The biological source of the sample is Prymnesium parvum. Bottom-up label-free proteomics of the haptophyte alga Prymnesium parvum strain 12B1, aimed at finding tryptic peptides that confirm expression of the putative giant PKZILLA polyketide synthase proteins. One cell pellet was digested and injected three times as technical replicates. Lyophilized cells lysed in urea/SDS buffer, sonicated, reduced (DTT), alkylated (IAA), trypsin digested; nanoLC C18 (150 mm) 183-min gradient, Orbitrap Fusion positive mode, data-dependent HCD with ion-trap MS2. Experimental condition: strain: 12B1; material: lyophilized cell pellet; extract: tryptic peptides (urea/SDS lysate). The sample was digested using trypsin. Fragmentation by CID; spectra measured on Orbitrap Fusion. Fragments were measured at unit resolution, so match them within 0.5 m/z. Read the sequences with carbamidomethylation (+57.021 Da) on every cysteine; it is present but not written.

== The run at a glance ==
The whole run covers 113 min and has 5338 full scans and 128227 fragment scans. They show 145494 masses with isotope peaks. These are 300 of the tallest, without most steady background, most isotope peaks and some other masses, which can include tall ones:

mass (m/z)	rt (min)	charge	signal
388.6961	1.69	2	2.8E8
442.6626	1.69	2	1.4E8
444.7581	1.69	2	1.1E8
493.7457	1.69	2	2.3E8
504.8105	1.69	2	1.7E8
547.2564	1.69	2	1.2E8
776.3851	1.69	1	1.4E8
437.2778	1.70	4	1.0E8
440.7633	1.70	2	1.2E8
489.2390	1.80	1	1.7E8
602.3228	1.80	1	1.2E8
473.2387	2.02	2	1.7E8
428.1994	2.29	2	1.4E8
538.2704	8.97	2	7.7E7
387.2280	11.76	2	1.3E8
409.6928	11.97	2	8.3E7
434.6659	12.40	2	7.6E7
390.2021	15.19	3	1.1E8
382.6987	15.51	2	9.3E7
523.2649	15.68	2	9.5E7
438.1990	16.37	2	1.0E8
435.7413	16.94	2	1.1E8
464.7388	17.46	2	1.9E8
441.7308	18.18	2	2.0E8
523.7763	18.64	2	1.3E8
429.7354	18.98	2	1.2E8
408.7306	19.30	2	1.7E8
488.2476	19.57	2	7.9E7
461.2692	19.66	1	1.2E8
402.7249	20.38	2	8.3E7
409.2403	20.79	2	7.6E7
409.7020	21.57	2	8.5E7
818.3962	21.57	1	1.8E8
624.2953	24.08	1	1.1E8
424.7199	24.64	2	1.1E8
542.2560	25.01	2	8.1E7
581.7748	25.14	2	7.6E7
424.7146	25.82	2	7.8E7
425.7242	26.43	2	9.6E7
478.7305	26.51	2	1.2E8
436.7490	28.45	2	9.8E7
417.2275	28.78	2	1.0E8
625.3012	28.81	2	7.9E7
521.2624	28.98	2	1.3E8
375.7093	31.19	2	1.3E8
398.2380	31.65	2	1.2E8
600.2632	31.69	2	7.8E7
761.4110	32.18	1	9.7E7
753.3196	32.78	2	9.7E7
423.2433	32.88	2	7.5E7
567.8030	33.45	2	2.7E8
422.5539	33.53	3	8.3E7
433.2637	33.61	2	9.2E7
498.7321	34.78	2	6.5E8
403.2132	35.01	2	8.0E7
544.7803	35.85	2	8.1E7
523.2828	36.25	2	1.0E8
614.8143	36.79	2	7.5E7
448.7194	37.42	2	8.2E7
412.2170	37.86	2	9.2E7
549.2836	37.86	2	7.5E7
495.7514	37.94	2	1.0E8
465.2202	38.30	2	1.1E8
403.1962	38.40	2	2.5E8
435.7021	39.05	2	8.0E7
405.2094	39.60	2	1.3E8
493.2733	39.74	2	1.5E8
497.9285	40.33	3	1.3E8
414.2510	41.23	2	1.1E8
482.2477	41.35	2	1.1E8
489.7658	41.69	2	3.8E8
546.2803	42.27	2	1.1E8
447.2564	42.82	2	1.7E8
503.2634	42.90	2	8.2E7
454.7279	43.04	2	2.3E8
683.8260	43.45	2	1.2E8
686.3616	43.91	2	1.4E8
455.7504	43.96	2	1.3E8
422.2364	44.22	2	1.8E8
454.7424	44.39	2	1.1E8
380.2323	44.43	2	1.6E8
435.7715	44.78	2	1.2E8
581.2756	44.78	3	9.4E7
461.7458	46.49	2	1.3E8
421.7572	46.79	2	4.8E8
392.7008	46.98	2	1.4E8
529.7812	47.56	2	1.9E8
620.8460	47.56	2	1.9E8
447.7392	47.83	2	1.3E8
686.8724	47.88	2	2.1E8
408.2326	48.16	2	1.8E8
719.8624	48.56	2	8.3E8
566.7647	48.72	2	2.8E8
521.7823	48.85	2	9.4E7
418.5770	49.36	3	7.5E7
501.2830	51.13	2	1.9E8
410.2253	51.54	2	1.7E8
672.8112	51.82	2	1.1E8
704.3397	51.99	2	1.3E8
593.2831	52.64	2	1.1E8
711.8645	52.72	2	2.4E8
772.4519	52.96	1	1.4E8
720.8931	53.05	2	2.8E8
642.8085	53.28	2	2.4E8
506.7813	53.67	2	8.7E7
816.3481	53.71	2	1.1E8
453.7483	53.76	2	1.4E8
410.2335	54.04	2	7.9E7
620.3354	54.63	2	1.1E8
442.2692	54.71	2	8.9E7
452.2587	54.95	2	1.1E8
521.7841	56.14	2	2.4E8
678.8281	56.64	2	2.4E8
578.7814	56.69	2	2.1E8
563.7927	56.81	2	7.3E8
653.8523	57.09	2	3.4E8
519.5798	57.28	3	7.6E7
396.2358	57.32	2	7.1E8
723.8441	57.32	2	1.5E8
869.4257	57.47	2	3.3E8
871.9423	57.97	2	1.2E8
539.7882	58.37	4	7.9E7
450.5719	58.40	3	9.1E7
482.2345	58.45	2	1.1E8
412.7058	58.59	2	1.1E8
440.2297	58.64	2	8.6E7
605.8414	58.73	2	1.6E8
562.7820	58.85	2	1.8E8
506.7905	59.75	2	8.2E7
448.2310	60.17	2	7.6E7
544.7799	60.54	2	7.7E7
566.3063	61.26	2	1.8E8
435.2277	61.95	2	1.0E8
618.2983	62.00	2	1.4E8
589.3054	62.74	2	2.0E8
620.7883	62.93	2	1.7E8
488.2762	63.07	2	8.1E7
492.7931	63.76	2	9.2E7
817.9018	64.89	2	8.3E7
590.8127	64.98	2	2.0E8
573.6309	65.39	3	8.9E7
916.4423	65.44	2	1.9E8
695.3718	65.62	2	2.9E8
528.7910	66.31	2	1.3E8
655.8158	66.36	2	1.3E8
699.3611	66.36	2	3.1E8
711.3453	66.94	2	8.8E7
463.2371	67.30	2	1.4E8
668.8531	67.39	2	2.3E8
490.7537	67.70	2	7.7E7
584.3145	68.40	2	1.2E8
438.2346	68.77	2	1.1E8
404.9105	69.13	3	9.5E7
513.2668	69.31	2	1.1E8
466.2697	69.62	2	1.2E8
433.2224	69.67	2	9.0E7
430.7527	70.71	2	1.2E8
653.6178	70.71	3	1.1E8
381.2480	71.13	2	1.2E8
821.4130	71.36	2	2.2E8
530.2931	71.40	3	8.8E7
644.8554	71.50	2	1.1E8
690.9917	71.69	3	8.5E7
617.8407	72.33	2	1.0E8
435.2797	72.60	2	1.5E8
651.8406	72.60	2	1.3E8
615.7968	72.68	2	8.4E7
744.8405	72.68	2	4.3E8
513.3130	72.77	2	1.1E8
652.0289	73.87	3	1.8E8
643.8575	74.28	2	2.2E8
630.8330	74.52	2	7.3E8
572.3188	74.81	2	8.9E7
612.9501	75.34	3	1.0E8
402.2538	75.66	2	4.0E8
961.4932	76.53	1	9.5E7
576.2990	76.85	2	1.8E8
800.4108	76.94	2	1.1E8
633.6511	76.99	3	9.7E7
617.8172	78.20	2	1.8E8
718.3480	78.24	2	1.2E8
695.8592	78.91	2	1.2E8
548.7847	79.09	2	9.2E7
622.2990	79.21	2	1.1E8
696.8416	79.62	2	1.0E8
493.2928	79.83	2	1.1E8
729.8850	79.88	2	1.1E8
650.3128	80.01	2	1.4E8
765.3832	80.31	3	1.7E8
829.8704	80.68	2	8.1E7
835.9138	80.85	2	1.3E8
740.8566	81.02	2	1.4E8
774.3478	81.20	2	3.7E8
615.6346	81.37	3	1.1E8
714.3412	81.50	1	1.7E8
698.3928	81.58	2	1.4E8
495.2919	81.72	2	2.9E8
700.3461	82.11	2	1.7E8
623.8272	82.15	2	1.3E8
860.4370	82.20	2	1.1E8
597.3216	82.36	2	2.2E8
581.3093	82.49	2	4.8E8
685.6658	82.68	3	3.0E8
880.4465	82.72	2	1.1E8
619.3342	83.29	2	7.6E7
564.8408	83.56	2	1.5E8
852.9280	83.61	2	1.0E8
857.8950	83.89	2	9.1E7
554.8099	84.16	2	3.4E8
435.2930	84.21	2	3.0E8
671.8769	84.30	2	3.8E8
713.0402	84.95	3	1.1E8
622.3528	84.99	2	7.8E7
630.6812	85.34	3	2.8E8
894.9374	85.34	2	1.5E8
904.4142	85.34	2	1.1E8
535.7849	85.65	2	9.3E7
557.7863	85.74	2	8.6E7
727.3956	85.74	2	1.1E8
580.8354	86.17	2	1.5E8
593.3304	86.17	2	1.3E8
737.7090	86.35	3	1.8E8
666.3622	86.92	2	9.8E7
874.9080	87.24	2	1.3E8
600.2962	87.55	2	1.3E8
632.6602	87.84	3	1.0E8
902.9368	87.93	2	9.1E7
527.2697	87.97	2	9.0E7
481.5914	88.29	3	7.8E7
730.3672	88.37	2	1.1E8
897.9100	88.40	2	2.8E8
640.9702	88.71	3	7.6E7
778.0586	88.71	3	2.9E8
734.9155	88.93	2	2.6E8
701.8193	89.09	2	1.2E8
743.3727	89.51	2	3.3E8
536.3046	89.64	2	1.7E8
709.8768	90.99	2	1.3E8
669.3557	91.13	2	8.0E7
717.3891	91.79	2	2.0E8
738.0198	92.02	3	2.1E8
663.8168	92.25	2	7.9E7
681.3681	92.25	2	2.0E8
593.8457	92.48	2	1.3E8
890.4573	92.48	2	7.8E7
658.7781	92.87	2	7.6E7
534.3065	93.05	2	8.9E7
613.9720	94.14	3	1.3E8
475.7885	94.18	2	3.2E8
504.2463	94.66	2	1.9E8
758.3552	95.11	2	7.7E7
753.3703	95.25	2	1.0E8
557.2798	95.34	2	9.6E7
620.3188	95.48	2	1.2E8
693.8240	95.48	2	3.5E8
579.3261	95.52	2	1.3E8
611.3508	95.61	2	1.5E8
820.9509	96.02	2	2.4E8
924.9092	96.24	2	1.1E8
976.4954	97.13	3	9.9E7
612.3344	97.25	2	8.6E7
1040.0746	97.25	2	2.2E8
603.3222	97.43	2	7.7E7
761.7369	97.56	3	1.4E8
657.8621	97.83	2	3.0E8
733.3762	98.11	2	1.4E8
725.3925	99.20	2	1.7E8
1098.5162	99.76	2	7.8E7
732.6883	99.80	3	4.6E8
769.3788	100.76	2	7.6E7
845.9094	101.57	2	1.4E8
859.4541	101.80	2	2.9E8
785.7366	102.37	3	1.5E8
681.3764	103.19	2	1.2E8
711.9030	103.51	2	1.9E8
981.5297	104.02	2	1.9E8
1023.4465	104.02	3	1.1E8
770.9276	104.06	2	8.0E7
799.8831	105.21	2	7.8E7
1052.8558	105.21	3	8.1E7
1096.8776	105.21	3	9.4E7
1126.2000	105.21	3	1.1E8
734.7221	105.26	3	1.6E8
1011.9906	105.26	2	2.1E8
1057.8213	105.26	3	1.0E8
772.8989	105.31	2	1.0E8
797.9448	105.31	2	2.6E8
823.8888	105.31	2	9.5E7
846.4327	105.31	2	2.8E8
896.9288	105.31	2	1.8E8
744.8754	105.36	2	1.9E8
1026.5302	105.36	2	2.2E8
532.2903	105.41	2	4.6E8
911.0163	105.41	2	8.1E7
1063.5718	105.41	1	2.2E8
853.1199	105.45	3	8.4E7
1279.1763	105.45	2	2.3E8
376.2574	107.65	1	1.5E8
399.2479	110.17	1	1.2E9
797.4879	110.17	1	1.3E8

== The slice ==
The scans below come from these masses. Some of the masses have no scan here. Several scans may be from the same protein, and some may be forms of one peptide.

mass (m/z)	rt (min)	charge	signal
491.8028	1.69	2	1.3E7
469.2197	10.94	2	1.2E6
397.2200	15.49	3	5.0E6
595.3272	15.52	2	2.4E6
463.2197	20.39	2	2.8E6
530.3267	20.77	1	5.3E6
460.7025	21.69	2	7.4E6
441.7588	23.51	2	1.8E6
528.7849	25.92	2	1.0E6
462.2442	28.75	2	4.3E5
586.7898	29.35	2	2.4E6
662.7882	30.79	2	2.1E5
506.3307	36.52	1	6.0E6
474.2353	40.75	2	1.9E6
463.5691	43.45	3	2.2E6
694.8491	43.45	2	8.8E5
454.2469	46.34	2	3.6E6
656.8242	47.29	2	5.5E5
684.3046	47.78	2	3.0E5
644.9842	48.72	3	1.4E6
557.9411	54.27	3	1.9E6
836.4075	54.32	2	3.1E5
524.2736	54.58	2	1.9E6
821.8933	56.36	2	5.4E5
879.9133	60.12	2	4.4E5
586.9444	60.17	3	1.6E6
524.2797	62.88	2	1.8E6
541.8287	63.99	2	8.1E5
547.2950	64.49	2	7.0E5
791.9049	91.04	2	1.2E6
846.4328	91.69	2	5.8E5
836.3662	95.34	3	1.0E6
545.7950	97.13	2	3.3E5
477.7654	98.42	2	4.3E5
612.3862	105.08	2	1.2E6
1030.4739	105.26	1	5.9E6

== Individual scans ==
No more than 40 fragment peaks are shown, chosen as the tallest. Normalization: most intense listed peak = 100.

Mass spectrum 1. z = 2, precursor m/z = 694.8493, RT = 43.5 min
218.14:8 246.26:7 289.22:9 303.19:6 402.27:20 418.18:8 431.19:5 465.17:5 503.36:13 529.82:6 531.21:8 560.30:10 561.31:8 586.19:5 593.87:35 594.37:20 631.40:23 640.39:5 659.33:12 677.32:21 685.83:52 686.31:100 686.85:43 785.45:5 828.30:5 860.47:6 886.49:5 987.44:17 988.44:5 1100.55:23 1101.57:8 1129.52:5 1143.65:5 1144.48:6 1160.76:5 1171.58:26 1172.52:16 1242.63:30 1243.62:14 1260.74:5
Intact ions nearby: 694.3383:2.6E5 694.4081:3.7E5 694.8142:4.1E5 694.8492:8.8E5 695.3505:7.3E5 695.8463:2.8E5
Interpreted peaks: {"y2+": 218.14, "y3+": 289.22, "y4+": 402.27, "y5+": 531.21, "y6+": 659.33, "y10++": 593.87, "b8+": 987.44, "b9+": 1100.55, "b10+": 1171.58, "b11+": 1242.63, "a10+": 1143.65, "p-H2O++": 686.31, "b8+ isotope": 988.44, "b9+ isotope": 1101.57, "b10+ isotope": 1172.52, "b11+ isotope": 1243.62}
Leading candidate: SDEELRQELAAK, 95%

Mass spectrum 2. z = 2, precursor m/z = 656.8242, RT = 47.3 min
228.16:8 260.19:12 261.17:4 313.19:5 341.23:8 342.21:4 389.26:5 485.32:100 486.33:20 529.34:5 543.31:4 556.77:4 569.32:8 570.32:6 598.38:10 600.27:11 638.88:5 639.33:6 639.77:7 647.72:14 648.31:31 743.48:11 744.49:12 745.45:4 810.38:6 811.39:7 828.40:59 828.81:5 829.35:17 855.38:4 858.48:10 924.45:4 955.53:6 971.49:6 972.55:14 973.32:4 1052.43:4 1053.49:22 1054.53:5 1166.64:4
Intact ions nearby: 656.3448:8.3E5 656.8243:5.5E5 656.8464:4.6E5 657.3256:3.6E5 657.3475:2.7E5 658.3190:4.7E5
Interpreted peaks: {"y4+": 485.32, "y5+": 598.38, "y8+": 855.38, "y10++": 556.77, "b5+": 529.34, "b8+": 828.40, "b8-H2O+": 810.38, "b8-NH3+": 811.39, "p-H2O++": 648.31, "y4+ isotope": 486.33}
Leading candidate: AEQEAEGIPNVR, 90%

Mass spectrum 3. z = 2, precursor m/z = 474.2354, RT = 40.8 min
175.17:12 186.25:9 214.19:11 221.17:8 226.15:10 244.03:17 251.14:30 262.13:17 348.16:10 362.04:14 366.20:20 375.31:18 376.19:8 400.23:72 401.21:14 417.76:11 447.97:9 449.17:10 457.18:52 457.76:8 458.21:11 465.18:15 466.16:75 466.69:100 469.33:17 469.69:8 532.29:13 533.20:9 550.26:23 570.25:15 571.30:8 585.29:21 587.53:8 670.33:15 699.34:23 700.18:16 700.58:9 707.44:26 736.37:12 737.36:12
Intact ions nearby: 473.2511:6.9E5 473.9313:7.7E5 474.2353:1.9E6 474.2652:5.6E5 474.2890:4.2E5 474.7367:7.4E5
Interpreted peaks: nothing assigned
Leading candidate: unassigned

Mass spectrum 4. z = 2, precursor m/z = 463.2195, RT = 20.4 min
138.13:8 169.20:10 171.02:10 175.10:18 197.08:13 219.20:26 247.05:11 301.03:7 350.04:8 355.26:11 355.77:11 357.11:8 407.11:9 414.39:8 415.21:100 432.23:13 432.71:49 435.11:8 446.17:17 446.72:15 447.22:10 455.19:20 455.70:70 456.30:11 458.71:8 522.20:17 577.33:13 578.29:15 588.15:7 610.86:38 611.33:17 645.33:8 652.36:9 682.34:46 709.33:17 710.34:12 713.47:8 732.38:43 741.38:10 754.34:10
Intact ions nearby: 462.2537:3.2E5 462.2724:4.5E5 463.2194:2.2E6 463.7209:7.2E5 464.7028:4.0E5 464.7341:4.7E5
Interpreted peaks: nothing assigned
Leading candidate: none found

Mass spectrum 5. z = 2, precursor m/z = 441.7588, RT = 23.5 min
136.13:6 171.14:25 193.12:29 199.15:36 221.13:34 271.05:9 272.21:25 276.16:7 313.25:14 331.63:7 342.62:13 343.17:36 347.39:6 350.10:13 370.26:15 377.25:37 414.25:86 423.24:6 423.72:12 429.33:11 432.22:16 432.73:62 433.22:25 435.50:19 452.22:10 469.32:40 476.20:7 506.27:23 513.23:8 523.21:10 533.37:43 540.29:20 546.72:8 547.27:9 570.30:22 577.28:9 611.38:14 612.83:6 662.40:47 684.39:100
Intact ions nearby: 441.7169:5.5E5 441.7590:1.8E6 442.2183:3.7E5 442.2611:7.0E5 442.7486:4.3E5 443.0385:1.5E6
Interpreted peaks: {"y2+": 272.21, "y3+": 343.17, "y4+": 414.25, "y5+": 513.23, "y6+": 570.30, "y7+": 684.39, "y7++": 342.62, "b2+": 199.15, "b3+": 313.25, "b4+": 370.26, "b5+": 469.32, "b6+": 540.29, "b7+": 611.38, "b5-NH3+": 452.22, "b6-NH3+": 523.21, "a2+": 171.14, "p-H2O++": 432.73}
Leading candidate: VVNGVAAPR, 99%

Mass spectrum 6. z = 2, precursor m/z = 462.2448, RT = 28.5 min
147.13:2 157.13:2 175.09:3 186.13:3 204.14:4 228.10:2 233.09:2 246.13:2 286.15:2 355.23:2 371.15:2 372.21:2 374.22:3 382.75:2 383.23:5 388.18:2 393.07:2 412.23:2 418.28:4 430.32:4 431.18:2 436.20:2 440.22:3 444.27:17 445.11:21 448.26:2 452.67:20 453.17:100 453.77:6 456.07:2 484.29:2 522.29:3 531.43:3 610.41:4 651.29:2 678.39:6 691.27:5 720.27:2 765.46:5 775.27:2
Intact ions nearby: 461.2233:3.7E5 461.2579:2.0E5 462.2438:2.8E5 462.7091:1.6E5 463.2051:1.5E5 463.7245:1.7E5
Interpreted peaks: {"y1+": 147.13, "y2+": 204.14, "y4+": 418.28, "y5+": 531.43, "y6+": 678.39, "y7+": 765.46, "y7++": 383.23, "b3+": 246.13, "b4+": 393.07, "y2-H2O+": 186.13, "b3-H2O+": 228.10, "p-H2O++": 453.17}
Leading candidate: ASSM(ox)ITIGK, 99%

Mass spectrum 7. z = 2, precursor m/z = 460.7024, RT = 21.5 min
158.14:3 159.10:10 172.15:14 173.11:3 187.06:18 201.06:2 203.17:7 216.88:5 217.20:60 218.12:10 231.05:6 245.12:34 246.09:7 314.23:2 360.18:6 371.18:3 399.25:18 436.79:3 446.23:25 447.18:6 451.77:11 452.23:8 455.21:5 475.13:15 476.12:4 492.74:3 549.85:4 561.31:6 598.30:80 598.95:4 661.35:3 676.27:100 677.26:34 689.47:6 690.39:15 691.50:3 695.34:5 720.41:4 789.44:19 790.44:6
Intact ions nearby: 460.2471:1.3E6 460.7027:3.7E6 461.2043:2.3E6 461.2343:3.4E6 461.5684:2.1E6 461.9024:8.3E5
Interpreted peaks: nothing assigned
Leading candidate: unassigned

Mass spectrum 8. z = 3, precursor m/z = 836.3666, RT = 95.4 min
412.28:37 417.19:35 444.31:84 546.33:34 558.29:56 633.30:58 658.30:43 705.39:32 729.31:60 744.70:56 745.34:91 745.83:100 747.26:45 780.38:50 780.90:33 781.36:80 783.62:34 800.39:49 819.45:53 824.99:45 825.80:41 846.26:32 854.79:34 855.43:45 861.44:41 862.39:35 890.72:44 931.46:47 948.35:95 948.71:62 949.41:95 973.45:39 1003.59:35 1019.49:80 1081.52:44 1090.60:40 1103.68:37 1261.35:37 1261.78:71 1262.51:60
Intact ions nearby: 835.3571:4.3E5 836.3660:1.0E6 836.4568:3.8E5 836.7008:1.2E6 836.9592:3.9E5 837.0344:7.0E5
Interpreted peaks: {"y3+": 417.19, "y4+": 546.33, "y5+": 633.30, "y6+": 747.26, "y7+": 861.44, "y8+": 948.35, "y9+": 1019.49, "y13++": 745.83, "y15++": 854.79, "b8+": 658.30, "b9+": 729.31, "b10+": 800.39, "b16++": 744.70, "b17++": 780.38}
Leading candidate: SGGGAAEQAAGCLMNLASNNSENQR, 99%

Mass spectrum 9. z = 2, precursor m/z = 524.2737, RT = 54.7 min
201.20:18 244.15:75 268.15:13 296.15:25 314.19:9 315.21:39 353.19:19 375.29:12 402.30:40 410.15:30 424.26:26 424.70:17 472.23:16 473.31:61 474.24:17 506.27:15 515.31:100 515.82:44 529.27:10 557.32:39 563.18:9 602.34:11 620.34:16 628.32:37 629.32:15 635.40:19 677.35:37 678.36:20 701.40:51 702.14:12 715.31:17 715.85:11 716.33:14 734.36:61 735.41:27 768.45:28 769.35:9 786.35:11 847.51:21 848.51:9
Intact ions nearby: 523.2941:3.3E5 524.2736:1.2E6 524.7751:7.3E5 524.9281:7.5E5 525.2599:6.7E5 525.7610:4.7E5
Interpreted peaks: {"y2+": 244.15, "y3+": 315.21, "y4+": 402.30, "y5+": 473.31, "y6+": 620.34, "y7+": 677.35, "y8+": 734.36, "y9+": 847.51, "y9++": 424.26, "b2+": 201.20, "b3+": 314.19, "y6-H2O+": 602.34, "b3-H2O+": 296.15, "b4-H2O+": 353.19, "b6-H2O+": 557.32, "b7-H2O+": 628.32, "b8-H2O+": 715.31, "b9-H2O+": 786.35, "p-H2O++": 515.31, "y5+ isotope": 474.24, "b7-H2O+ isotope": 629.32, "y7+ isotope": 678.36, "y8+ isotope": 735.41, "y9+ isotope": 848.51}
Leading candidate: EALGGFASAPK, 99%

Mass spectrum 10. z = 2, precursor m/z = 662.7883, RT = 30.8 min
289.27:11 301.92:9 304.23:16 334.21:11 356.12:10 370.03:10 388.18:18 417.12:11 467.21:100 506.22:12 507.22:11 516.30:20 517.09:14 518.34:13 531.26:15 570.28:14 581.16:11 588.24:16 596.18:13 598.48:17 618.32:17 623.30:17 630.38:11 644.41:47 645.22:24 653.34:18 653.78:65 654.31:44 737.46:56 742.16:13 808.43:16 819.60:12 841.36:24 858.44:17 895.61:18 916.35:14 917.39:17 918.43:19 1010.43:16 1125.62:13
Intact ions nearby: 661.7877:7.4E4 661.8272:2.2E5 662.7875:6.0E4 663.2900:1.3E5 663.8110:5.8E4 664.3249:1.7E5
Interpreted peaks: {"y2+": 304.23, "y3+": 467.21, "y5+": 623.30, "y6+": 737.46, "y7+": 808.43, "y9+": 1010.43, "y10+": 1125.62, "b7+": 588.24, "b10+": 858.44, "b7-H2O+": 570.28, "b10-NH3+": 841.36, "p-H2O++": 653.78}
Leading candidate: GAADDSANGVYER, 99%

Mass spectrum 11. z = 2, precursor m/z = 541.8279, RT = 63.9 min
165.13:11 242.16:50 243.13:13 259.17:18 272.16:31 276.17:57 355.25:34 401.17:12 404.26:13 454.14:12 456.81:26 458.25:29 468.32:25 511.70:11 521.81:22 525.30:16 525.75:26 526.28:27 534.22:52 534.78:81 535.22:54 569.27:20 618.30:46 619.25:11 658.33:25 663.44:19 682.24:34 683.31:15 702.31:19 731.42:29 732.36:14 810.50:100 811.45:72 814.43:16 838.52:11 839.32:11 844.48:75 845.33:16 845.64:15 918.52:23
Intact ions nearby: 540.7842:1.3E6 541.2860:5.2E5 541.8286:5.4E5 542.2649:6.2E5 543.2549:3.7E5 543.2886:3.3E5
Interpreted peaks: nothing assigned
Leading candidate: unidentified

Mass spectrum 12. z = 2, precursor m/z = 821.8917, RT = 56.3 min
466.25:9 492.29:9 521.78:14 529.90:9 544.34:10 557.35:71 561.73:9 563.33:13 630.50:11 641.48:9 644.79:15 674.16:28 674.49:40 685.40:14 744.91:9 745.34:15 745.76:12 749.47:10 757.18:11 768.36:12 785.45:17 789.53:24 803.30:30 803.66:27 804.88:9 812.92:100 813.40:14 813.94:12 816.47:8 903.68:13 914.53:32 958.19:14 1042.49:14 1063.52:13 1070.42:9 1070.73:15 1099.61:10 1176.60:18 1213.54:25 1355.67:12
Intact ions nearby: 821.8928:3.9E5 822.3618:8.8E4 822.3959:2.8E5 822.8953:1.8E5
Interpreted peaks: {"y5+": 557.35, "y7+": 685.40, "y10+": 914.53, "y12+": 1042.49, "y12++": 521.78, "y13+": 1099.61, "y14+": 1213.54, "y16+": 1355.67, "b5+": 544.34, "b9-H2O+": 768.36, "p-H2O++": 812.92}
Leading candidate: WTAANGGAGGDGAPTLAR, 75%

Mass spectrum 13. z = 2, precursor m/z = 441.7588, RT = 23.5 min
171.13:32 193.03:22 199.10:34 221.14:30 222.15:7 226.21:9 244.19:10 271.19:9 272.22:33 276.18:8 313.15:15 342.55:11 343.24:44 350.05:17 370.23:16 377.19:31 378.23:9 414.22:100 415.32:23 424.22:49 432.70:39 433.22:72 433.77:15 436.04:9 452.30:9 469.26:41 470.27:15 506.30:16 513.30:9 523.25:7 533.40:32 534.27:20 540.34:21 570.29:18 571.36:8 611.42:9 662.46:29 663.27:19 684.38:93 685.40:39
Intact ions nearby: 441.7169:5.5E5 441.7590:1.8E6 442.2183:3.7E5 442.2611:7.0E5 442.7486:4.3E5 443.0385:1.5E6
Same precursor as scan 5 and at about the same time. Shared peaks include that scan's b6+, b7+, y2+, y3+, y4+, y5+, y6+ and y7+.
Interpreted peaks: {"y2+": 272.22, "y3+": 343.24, "y4+": 414.22, "y5+": 513.30, "y6+": 570.29, "y7+": 684.38, "b2+": 199.10, "b3+": 313.15, "b4+": 370.23, "b5+": 469.26, "b6+": 540.34, "b7+": 611.42, "b5-NH3+": 452.30, "b6-NH3+": 523.25, "a2+": 171.13, "p-H2O++": 432.70, "y4+ isotope": 415.32, "b5+ isotope": 470.27, "y6+ isotope": 571.36, "y7+ isotope": 685.40}
Leading candidate: VVNGVAAPR, 99%

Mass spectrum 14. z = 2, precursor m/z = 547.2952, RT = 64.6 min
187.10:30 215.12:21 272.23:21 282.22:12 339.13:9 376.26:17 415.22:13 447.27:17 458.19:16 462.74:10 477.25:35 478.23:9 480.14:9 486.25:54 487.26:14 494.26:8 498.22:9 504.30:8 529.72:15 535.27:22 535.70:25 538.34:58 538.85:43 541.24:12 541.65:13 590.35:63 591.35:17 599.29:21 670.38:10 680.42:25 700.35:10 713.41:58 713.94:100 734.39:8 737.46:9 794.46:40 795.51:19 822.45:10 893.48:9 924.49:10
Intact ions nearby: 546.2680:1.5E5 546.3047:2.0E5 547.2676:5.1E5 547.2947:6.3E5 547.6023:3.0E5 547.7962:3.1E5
Interpreted peaks: {"y4+": 376.26, "y5+": 477.25, "y6+": 590.35, "y7+": 737.46, "y8+": 794.46, "y9+": 893.48, "y9++": 447.27, "b5+": 504.30, "b3-H2O+": 282.22, "b4-H2O+": 339.13, "b5-H2O+": 486.25, "b6-H2O+": 599.29, "b7-H2O+": 700.35, "a3+ or y3-NH3+": 272.23, "p-H2O++": 538.34, "y5+ isotope": 478.23, "b5-H2O+ isotope": 487.26, "y6+ isotope": 591.35, "y8+ isotope": 795.51}
Leading candidate: EAVGFLTSAAK, 99%

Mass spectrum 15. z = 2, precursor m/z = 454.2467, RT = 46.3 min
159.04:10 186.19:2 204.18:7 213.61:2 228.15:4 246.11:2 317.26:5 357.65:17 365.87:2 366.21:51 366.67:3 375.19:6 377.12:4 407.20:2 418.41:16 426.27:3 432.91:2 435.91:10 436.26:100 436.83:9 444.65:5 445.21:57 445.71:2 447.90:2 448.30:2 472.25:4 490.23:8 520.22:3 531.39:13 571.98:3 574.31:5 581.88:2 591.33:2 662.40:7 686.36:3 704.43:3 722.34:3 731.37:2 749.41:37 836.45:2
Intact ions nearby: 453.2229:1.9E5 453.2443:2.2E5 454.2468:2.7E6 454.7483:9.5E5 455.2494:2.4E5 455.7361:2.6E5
Relative to scan 6, the neutral mass is about 16.00 Da lighter. The peaks in common include scan 6's b3+, y2+, y4+ and y5+. Shifted by that mass, divided by the ion's charge: scan 6's b4+ to 377.12, y6+ to 662.40, y7+ to 749.41, y7++ to 375.19.
Interpreted peaks: {"y2+": 204.18, "y3+": 317.26, "y4+": 418.41, "y5+": 531.39, "y6+": 662.40, "y7+": 749.41, "y7++": 375.19, "y8+": 836.45, "b2+": 159.04, "b3+": 246.11, "b4+": 377.12, "b5+": 490.23, "b6+": 591.33, "b7+": 704.43, "y2-H2O+": 186.19, "y7-H2O+": 731.37, "y7-H2O++": 366.21, "b3-H2O+": 228.15, "b5-H2O+": 472.25, "b7-H2O+": 686.36, "p-H2O++": 445.21}
Leading candidate: ASSMITIGK, 99%

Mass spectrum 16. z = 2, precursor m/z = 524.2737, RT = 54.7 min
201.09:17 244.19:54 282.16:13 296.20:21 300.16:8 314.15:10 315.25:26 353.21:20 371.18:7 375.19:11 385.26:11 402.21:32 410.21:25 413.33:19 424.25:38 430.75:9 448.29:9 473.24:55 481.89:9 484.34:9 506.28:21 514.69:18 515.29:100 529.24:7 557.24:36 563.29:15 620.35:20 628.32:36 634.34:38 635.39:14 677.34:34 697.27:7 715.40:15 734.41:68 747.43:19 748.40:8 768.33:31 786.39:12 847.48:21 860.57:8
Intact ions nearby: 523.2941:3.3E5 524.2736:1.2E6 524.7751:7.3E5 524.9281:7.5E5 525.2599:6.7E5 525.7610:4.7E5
The same precursor as scan 9 and at about the same time. The peaks in common include that scan's y3+, y4+, y5+, y6+, y7+, y8+, y9+ and y9++.
Interpreted peaks: {"y2+": 244.19, "y3+": 315.25, "y4+": 402.21, "y5+": 473.24, "y6+": 620.35, "y7+": 677.34, "y8+": 734.41, "y9+": 847.48, "y9++": 424.25, "b2+": 201.09, "b3+": 314.15, "b4+": 371.18, "y4-NH3+": 385.26, "b3-H2O+": 296.20, "b4-H2O+": 353.21, "b5-H2O+": 410.21, "b6-H2O+": 557.24, "b7-H2O+": 628.32, "b8-H2O+": 715.40, "b9-H2O+": 786.39, "p-H2O++": 515.29}
Leading candidate: EALGGFASAPK, 99%

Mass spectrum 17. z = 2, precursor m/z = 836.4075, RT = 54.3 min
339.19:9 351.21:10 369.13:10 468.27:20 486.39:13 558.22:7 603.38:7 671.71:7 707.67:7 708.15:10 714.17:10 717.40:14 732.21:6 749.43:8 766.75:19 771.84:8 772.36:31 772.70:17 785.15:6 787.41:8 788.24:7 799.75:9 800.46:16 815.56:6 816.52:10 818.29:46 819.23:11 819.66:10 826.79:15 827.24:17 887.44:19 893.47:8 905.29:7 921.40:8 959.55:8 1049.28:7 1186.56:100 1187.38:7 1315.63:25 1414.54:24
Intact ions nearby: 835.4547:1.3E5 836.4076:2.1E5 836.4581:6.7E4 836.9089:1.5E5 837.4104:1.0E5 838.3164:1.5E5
Interpreted peaks: {"y7+": 717.40, "y8+": 816.52, "y9+": 887.44, "y12+": 1186.56, "y13+": 1315.63, "y14+": 1414.54, "y14++": 708.15, "y15++": 772.36, "b4+": 486.39, "b15++": 749.43, "b3-H2O+": 339.19, "b4-H2O+": 468.27, "p-H2O++": 827.24, "y12+ isotope": 1187.38}
Leading candidate: EKVEPSDAVEAAAAER, 99%

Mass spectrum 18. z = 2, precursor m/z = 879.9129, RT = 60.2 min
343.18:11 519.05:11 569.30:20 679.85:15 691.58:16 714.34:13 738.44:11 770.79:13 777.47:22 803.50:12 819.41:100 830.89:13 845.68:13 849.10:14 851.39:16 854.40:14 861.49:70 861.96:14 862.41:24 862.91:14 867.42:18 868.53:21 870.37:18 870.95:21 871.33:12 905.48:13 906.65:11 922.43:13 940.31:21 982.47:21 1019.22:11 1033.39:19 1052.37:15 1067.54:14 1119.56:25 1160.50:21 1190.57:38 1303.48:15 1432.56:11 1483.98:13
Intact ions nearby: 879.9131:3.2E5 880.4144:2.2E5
Interpreted peaks: {"y8+": 867.42, "y9+": 982.47, "y10+": 1119.56, "y11+": 1190.57, "y12+": 1303.48, "y13+": 1432.56, "b6+": 569.30, "b8+": 777.47, "p-H2O++": 870.95}
Leading candidate: AAAIELAHDDSFGNAEK, 90%

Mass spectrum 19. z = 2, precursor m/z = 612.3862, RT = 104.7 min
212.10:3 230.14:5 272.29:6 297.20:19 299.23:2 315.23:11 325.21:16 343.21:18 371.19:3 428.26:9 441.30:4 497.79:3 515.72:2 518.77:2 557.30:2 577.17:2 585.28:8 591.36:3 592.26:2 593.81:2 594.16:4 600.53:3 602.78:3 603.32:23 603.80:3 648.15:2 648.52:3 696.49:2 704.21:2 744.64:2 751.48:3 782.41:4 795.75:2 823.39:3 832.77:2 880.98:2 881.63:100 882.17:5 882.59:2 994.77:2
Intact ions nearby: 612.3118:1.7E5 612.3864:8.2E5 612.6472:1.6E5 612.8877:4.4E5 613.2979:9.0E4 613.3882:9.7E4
Interpreted peaks: {"y8+": 881.63, "y8++": 441.30, "b3+": 230.14, "b4+": 343.21, "y6-NH3+": 696.49, "b3-H2O+": 212.10, "b4-H2O+": 325.21, "a4+": 315.23, "p-H2O++": 603.32}
Leading candidate: AGTIPAVIQLLK, 90%

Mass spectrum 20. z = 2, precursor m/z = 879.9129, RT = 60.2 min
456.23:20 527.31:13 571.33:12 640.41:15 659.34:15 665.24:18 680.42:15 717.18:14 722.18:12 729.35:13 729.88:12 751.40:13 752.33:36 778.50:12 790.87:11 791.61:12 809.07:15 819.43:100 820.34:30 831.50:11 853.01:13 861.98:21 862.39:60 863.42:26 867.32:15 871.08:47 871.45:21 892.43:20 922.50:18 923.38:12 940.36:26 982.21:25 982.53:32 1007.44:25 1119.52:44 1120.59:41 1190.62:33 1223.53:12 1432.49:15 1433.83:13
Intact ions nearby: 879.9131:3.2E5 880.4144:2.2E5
The same precursor as scan 18 and at about the same time. Shared peaks include scan 18's y8+, y9+, y10+, y11+ and y13+.
Interpreted peaks: {"y6+": 665.24, "y7+": 752.33, "y8+": 867.32, "y9+": 982.53, "y10+": 1119.52, "y11+": 1190.62, "y13+": 1432.49, "y13++": 717.18, "y15++": 809.07, "b5+": 456.23, "b7+": 640.41, "b9+": 892.43, "b10+": 1007.44, "b12-H2O+": 1223.53, "p-H2O++": 871.08}
Leading candidate: AAAIELAHDDSFGNAEK, 99%

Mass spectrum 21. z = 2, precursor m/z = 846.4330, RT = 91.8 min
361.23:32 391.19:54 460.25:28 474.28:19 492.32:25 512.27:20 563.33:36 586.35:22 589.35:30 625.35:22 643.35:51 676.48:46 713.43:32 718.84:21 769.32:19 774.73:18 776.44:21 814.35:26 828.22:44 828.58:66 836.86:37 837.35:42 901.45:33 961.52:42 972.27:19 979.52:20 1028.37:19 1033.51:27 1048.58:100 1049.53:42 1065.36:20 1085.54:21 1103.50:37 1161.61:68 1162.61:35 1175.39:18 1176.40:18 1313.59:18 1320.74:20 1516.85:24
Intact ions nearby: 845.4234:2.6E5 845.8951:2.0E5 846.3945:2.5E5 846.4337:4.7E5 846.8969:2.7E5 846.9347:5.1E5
Interpreted peaks: {"y3+": 391.19, "y4+": 492.32, "y5+": 563.33, "y6+": 676.48, "y12+": 1320.74, "y4-H2O+": 474.28, "p-H2O++": 837.35}
Leading candidate: EIECTNVGIIATPFK, 90%

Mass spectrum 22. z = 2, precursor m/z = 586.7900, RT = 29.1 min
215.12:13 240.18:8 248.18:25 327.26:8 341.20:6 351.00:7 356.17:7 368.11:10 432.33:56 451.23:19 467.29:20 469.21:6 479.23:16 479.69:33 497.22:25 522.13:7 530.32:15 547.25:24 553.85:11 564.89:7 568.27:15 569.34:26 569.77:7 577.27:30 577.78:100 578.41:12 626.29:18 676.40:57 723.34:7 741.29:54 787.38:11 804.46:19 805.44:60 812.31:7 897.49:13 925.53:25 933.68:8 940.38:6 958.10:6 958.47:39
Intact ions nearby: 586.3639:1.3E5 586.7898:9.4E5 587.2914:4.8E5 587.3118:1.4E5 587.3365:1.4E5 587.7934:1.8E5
Interpreted peaks: {"y8+": 804.46, "y9++": 451.23, "y10+": 958.47, "y10++": 479.69, "y11++": 530.32, "b2+": 215.12, "y8-NH3+": 787.38, "y10-H2O+": 940.38, "a4+": 341.20, "p-H2O++": 577.78}
Leading candidate: LTGPPSAEDASK, 90%

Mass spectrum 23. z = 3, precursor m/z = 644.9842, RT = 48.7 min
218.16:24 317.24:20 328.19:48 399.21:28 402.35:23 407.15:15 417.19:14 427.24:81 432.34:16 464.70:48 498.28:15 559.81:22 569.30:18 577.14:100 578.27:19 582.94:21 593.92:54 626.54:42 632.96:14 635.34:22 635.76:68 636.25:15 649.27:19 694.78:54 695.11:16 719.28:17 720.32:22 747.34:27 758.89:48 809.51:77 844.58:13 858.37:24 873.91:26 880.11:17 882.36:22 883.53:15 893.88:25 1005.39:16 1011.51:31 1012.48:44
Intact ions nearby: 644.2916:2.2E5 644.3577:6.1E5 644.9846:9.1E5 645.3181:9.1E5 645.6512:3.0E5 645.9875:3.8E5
Relative to scan 1, the neutral mass is about 544.25 Da heavier. Recurring here: scan 1's y2+, y4+ and y10++.
Interpreted peaks: {"y2+": 218.16, "y4+": 402.35, "y8++": 464.70, "y10++": 593.92, "y12++": 694.78, "y13++": 758.89, "y14++": 809.51, "y15++": 873.91, "b4+": 417.19, "b7+": 747.34, "b9+": 1005.39, "b10++": 559.81, "b16++": 893.88, "b4-H2O+": 399.21, "a7+": 719.28, "b15++ or b8-H2O+": 858.37}
Leading candidate: ADETKSDEELRQELAAK, 99%

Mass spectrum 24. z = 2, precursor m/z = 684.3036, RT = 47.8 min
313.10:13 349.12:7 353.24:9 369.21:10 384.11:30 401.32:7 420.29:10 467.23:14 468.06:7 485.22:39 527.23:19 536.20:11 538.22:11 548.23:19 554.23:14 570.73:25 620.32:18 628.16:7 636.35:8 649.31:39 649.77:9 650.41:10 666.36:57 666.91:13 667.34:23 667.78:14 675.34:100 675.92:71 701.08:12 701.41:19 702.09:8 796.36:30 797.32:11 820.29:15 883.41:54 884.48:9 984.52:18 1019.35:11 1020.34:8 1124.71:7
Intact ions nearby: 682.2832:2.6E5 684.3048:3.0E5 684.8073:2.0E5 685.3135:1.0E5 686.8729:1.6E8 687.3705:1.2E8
Interpreted peaks: {"y3+": 349.12, "y4+": 420.29, "y5+": 548.23, "y6+": 649.31, "y7+": 796.36, "y8+": 883.41, "y9+": 984.52, "b3+": 313.10, "b4+": 384.11, "b5+": 485.22, "b8+": 820.29, "b10+": 1019.35, "b5-H2O+": 467.23, "b6-H2O+": 554.23, "p-H2O++": 675.34, "y7+ isotope": 797.32, "y8+ isotope": 884.48, "b10+ isotope": 1020.34}
Leading candidate: (pyro)-QSNATSFTQADSK, 99%

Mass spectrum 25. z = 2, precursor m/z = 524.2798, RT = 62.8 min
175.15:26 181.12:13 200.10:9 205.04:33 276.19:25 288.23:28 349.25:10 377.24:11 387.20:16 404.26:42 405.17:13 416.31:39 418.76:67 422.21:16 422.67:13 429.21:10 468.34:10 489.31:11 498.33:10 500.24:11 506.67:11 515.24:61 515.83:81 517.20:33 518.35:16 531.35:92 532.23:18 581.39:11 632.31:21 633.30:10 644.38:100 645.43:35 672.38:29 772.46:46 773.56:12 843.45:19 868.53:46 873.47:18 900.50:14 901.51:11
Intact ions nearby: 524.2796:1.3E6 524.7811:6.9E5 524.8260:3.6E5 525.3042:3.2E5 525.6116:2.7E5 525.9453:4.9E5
Interpreted peaks: {"y1+": 175.15, "y2+": 288.23, "y3+": 416.31, "y4+": 531.35, "y5+": 644.38, "y6+": 772.46, "y7+": 843.45, "y7++": 422.21, "y8+": 900.50, "b2+": 205.04, "b3+": 276.19, "b4+": 404.26, "b5+": 517.20, "b6+": 632.31, "b8+": 873.47, "b4-NH3+": 387.20, "b5-NH3+": 500.24, "a5+": 489.31, "p-H2O++": 515.24, "b4+ isotope": 405.17, "y4+ isotope": 532.23, "b6+ isotope": 633.30, "y5+ isotope": 645.43, "y6+ isotope": 773.56}
Leading candidate: FGAQLDQIR, 99%

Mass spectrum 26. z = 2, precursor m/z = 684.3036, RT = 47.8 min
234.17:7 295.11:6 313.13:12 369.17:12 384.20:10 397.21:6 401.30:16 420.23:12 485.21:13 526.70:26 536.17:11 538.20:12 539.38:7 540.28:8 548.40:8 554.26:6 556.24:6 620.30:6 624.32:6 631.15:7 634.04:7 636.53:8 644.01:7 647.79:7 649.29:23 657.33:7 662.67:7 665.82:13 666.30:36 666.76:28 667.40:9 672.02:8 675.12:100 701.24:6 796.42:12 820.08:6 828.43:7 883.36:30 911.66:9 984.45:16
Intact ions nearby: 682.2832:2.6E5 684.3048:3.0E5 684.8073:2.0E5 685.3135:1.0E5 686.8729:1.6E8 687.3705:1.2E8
Same precursor as scan 24 and at about the same time. Shared peaks include scan 24's b4+, b5+, y4+, y5+, y6+, y7+, y8+ and y9+.
Interpreted peaks: {"y2+": 234.17, "y4+": 420.23, "y5+": 548.40, "y6+": 649.29, "y7+": 796.42, "y8+": 883.36, "y9+": 984.45, "b3+": 313.13, "b4+": 384.20, "b5+": 485.21, "b3-H2O+": 295.11, "b6-H2O+": 554.26, "b7-H2O+": 701.24, "p-H2O++": 675.12}
Leading candidate: (pyro)-QSNATSFTQADSK, 99%

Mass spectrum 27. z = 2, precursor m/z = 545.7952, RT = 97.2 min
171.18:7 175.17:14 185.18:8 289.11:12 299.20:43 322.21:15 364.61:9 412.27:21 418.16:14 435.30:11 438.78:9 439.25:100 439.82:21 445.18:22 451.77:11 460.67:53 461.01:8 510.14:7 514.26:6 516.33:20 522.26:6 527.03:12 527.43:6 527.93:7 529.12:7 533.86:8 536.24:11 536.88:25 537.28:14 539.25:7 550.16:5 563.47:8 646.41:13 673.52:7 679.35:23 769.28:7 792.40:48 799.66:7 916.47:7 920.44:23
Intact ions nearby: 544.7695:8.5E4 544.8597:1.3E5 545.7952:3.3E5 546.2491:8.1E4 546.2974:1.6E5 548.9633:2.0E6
Interpreted peaks: {"y1+": 175.17, "y2+": 322.21, "y3+": 435.30, "y5+": 679.35, "y6+": 792.40, "y7+": 920.44, "y7++": 460.67, "b2+": 171.18, "b3+": 299.20, "b4+": 412.27, "b7+": 769.28, "b8+": 916.47, "y7-H2O++": 451.77, "p-H2O++": 536.88}
Leading candidate: AVQLEDLFR, 99%

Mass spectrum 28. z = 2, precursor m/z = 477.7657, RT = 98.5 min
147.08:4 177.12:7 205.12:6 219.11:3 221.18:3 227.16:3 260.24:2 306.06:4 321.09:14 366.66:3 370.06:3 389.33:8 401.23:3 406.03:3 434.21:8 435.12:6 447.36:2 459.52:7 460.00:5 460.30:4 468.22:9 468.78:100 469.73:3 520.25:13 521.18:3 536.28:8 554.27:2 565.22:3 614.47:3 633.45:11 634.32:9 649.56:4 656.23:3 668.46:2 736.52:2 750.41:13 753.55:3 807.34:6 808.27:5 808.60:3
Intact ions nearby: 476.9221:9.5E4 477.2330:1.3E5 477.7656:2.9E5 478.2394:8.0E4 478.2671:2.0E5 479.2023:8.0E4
Interpreted peaks: {"y1+": 147.08, "y2+": 260.24, "y3+": 389.33, "y4+": 536.28, "y6+": 750.41, "b2+": 205.12, "b3+": 306.06, "b4-H2O+": 401.23, "a2+": 177.12, "p-H2O++": 468.78}
Leading candidate: GFTIFELK, 99%

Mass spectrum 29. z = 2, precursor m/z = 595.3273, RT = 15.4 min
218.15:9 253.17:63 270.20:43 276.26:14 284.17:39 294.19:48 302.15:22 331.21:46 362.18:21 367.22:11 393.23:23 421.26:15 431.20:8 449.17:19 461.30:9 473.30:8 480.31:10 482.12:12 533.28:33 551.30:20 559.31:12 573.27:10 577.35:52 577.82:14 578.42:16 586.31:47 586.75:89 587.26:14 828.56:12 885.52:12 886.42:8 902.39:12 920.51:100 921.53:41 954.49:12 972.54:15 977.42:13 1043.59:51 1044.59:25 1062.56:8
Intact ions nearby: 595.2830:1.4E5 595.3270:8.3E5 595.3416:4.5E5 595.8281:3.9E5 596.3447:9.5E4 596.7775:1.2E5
Interpreted peaks: {"y2+": 218.15, "y4+": 362.18, "y5+": 461.30, "y10+": 920.51, "b2+": 270.20, "b3+": 367.22, "b8+": 828.56, "b9+": 885.52, "b10+": 972.54, "b11+": 1043.59, "y10-H2O+": 902.39, "b2-NH3+": 253.17, "b10-H2O+": 954.49, "p-H2O++": 586.75, "b9+ isotope": 886.42, "y10+ isotope": 921.53, "b11+ isotope": 1044.59}
Leading candidate: LRPSTSSVGSAK, 99%

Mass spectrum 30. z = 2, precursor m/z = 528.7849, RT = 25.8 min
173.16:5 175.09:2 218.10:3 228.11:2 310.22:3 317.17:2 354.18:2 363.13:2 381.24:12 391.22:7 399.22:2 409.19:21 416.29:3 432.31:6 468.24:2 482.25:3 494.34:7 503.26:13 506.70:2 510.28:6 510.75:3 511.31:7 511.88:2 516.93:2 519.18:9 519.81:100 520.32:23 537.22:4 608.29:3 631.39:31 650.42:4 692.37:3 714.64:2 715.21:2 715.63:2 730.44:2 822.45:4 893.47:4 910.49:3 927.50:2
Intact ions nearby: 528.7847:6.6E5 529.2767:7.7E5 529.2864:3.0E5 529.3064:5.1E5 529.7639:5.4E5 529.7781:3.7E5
Interpreted peaks: {"y2+": 218.10, "y3+": 317.17, "y4+": 432.31, "y5+": 503.26, "y6+": 631.39, "y7+": 730.44, "y8++": 416.29, "b3-NH3+": 310.22, "b4-NH3+": 409.19, "b5-NH3+": 537.22, "b6-NH3+": 608.29, "b8-NH3+": 822.45, "b9-NH3+": 893.47, "p-H2O++": 519.81}
Leading candidate: QPTVQADVAK, 99%

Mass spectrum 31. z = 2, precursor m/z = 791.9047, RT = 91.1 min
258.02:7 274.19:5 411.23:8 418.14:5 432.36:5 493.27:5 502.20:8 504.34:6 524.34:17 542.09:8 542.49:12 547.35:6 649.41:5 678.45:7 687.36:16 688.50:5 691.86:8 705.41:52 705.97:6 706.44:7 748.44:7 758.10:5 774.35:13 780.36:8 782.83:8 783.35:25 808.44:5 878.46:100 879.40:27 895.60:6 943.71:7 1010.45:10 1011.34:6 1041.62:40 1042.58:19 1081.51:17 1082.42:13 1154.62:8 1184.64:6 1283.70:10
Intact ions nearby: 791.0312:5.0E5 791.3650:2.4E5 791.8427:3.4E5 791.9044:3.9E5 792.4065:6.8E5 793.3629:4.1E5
Interpreted peaks: {"y2+": 274.19, "y4+": 432.36, "y5+": 547.35, "y8+": 878.46, "y9+": 1041.62, "y10+": 1154.62, "y11+": 1283.70, "y12++": 691.86, "y13++": 748.44, "b5+": 542.49, "b6+": 705.41, "b4-H2O+": 411.23, "b5-H2O+": 524.34, "b6-H2O+": 687.36, "p-H2O++": 782.83, "b6-H2O+ isotope": 688.50, "y8+ isotope": 879.40, "y9+ isotope": 1042.58}
Leading candidate: SLVELYPYADGTVR, 99%

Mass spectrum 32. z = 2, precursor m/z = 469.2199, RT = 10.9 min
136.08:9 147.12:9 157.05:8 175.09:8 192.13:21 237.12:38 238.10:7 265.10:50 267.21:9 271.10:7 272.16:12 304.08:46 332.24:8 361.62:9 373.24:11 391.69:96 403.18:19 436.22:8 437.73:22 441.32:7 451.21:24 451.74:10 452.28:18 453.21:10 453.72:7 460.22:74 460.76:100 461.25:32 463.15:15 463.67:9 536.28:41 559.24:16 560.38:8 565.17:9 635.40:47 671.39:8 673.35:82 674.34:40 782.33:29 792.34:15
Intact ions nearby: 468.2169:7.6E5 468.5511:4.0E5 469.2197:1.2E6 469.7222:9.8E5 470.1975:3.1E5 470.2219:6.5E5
Interpreted peaks: {"y1+": 175.09, "y2+": 272.16, "y3+": 373.24, "y5+": 559.24, "y6+": 673.35, "b2+": 265.10, "b4+": 436.22, "b5+": 565.17, "y1-H2O+": 157.05, "y5-H2O++": 271.10, "a2+": 237.12, "p-H2O++": 460.22, "y5+ isotope": 560.38, "y6+ isotope": 674.34}
Leading candidate: YTNGETPR, 99%

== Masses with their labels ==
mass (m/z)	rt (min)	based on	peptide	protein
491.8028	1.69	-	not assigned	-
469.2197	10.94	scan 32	YTNGETPR	Metalloendopeptidase (A0AB34JNE4)
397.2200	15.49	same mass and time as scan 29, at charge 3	LRPSTSSVGSAK	Uncharacterized protein (A0AB34IQ97)
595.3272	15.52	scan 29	LRPSTSSVGSAK	Uncharacterized protein (A0AB34IQ97)
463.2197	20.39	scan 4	not assigned	-
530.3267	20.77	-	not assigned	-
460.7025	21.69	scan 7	not assigned	-
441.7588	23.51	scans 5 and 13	VVNGVAAPR	Metalloendopeptidase (A0AB34JNE4)
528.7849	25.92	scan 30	QPTVQADVAK	U-box domain-containing protein (A0AB34K825)
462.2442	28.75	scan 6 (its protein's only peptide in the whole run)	ASSM(ox)ITIGK	Proteasome subunit beta (A0AB34J9D7) (rests on one peptide)
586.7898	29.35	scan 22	LTGPPSAEDASK	U-box domain-containing protein (A0AB34K825)
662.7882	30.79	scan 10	GAADDSANGVYER	Uncharacterized protein (A0AB34IGJ3)
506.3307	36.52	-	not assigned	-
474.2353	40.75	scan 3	not assigned	-
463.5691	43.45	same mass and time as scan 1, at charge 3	SDEELRQELAAK	Uncharacterized protein (A0AB34IQ97)
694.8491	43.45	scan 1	SDEELRQELAAK	Uncharacterized protein (A0AB34IQ97)
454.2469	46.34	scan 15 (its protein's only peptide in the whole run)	ASSMITIGK	Proteasome subunit beta (A0AB34J9D7) (rests on one peptide)
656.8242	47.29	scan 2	AEQEAEGIPNVR	Kinesin light chain (A0AB34JMW2)
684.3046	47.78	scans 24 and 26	(pyro)-QSNATSFTQADSK	Metalloendopeptidase (A0AB34JNE4)
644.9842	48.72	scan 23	ADETKSDEELRQELAAK	Uncharacterized protein (A0AB34IQ97)
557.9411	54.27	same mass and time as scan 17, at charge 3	EKVEPSDAVEAAAAER	U-box domain-containing protein (A0AB34K825)
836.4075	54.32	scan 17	EKVEPSDAVEAAAAER	U-box domain-containing protein (A0AB34K825)
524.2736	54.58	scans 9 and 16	EALGGFASAPK	U-box domain-containing protein (A0AB34K825)
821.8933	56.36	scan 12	WTAANGGAGGDGAPTLAR (uncertain)	Uncharacterized protein (A0AB34IGJ3), if the peptide is right
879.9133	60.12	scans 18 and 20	AAAIELAHDDSFGNAEK	U-box domain-containing protein (A0AB34K825)
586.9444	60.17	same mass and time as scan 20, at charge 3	AAAIELAHDDSFGNAEK	U-box domain-containing protein (A0AB34K825)
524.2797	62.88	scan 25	FGAQLDQIR	Metalloendopeptidase (A0AB34JNE4)
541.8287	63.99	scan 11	not assigned	-
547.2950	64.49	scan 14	EAVGFLTSAAK	Uncharacterized protein (A0AB34K5L2)
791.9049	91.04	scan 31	SLVELYPYADGTVR	Uncharacterized protein (A0AB34JXP2)
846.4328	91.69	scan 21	EIECTNVGIIATPFK	Uncharacterized protein (A0AB34JXP2)
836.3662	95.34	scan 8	SGGGAAEQAAGCLMNLASNNSENQR	U-box domain-containing protein (A0AB34K825)
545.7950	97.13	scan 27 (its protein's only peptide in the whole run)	AVQLEDLFR	Sulfotransferase domain-containing protein (A0AB34ICM2) (rests on one peptide)
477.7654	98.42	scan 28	GFTIFELK	U-box domain-containing protein (A0AB34K825)
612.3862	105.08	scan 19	AGTIPAVIQLLK	U-box domain-containing protein (A0AB34K825)
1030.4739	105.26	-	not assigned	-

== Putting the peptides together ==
- Scans 1, 23 and 29: 3 peptides of Uncharacterized protein (AB1Y20_010634, A0AB34IQ97). These scans cover residues 20-36 and 143-154 of its 157 residues.
- Scans 5, 13, 24, 25, 26 and 32: 4 peptides of Metalloendopeptidase (AB1Y20_018467, A0AB34JNE4). These scans cover residues 30-38, 199-206, 208-216 and 538-550 of its 568 residues.
- Scans 8, 9, 16, 17, 18, 19, 20, 22, 28 and 30: 8 peptides of U-box domain-containing protein (AB1Y20_000925, A0AB34K825). These scans cover residues 60-88, 100-107, 153-179, 293-304, 430-454 and 494-503 of its 907 residues.
- Scans 21 and 31: 2 peptides of Uncharacterized protein (AB1Y20_015629, A0AB34JXP2). These scans cover residues 187-201 and 314-327 of its 361 residues.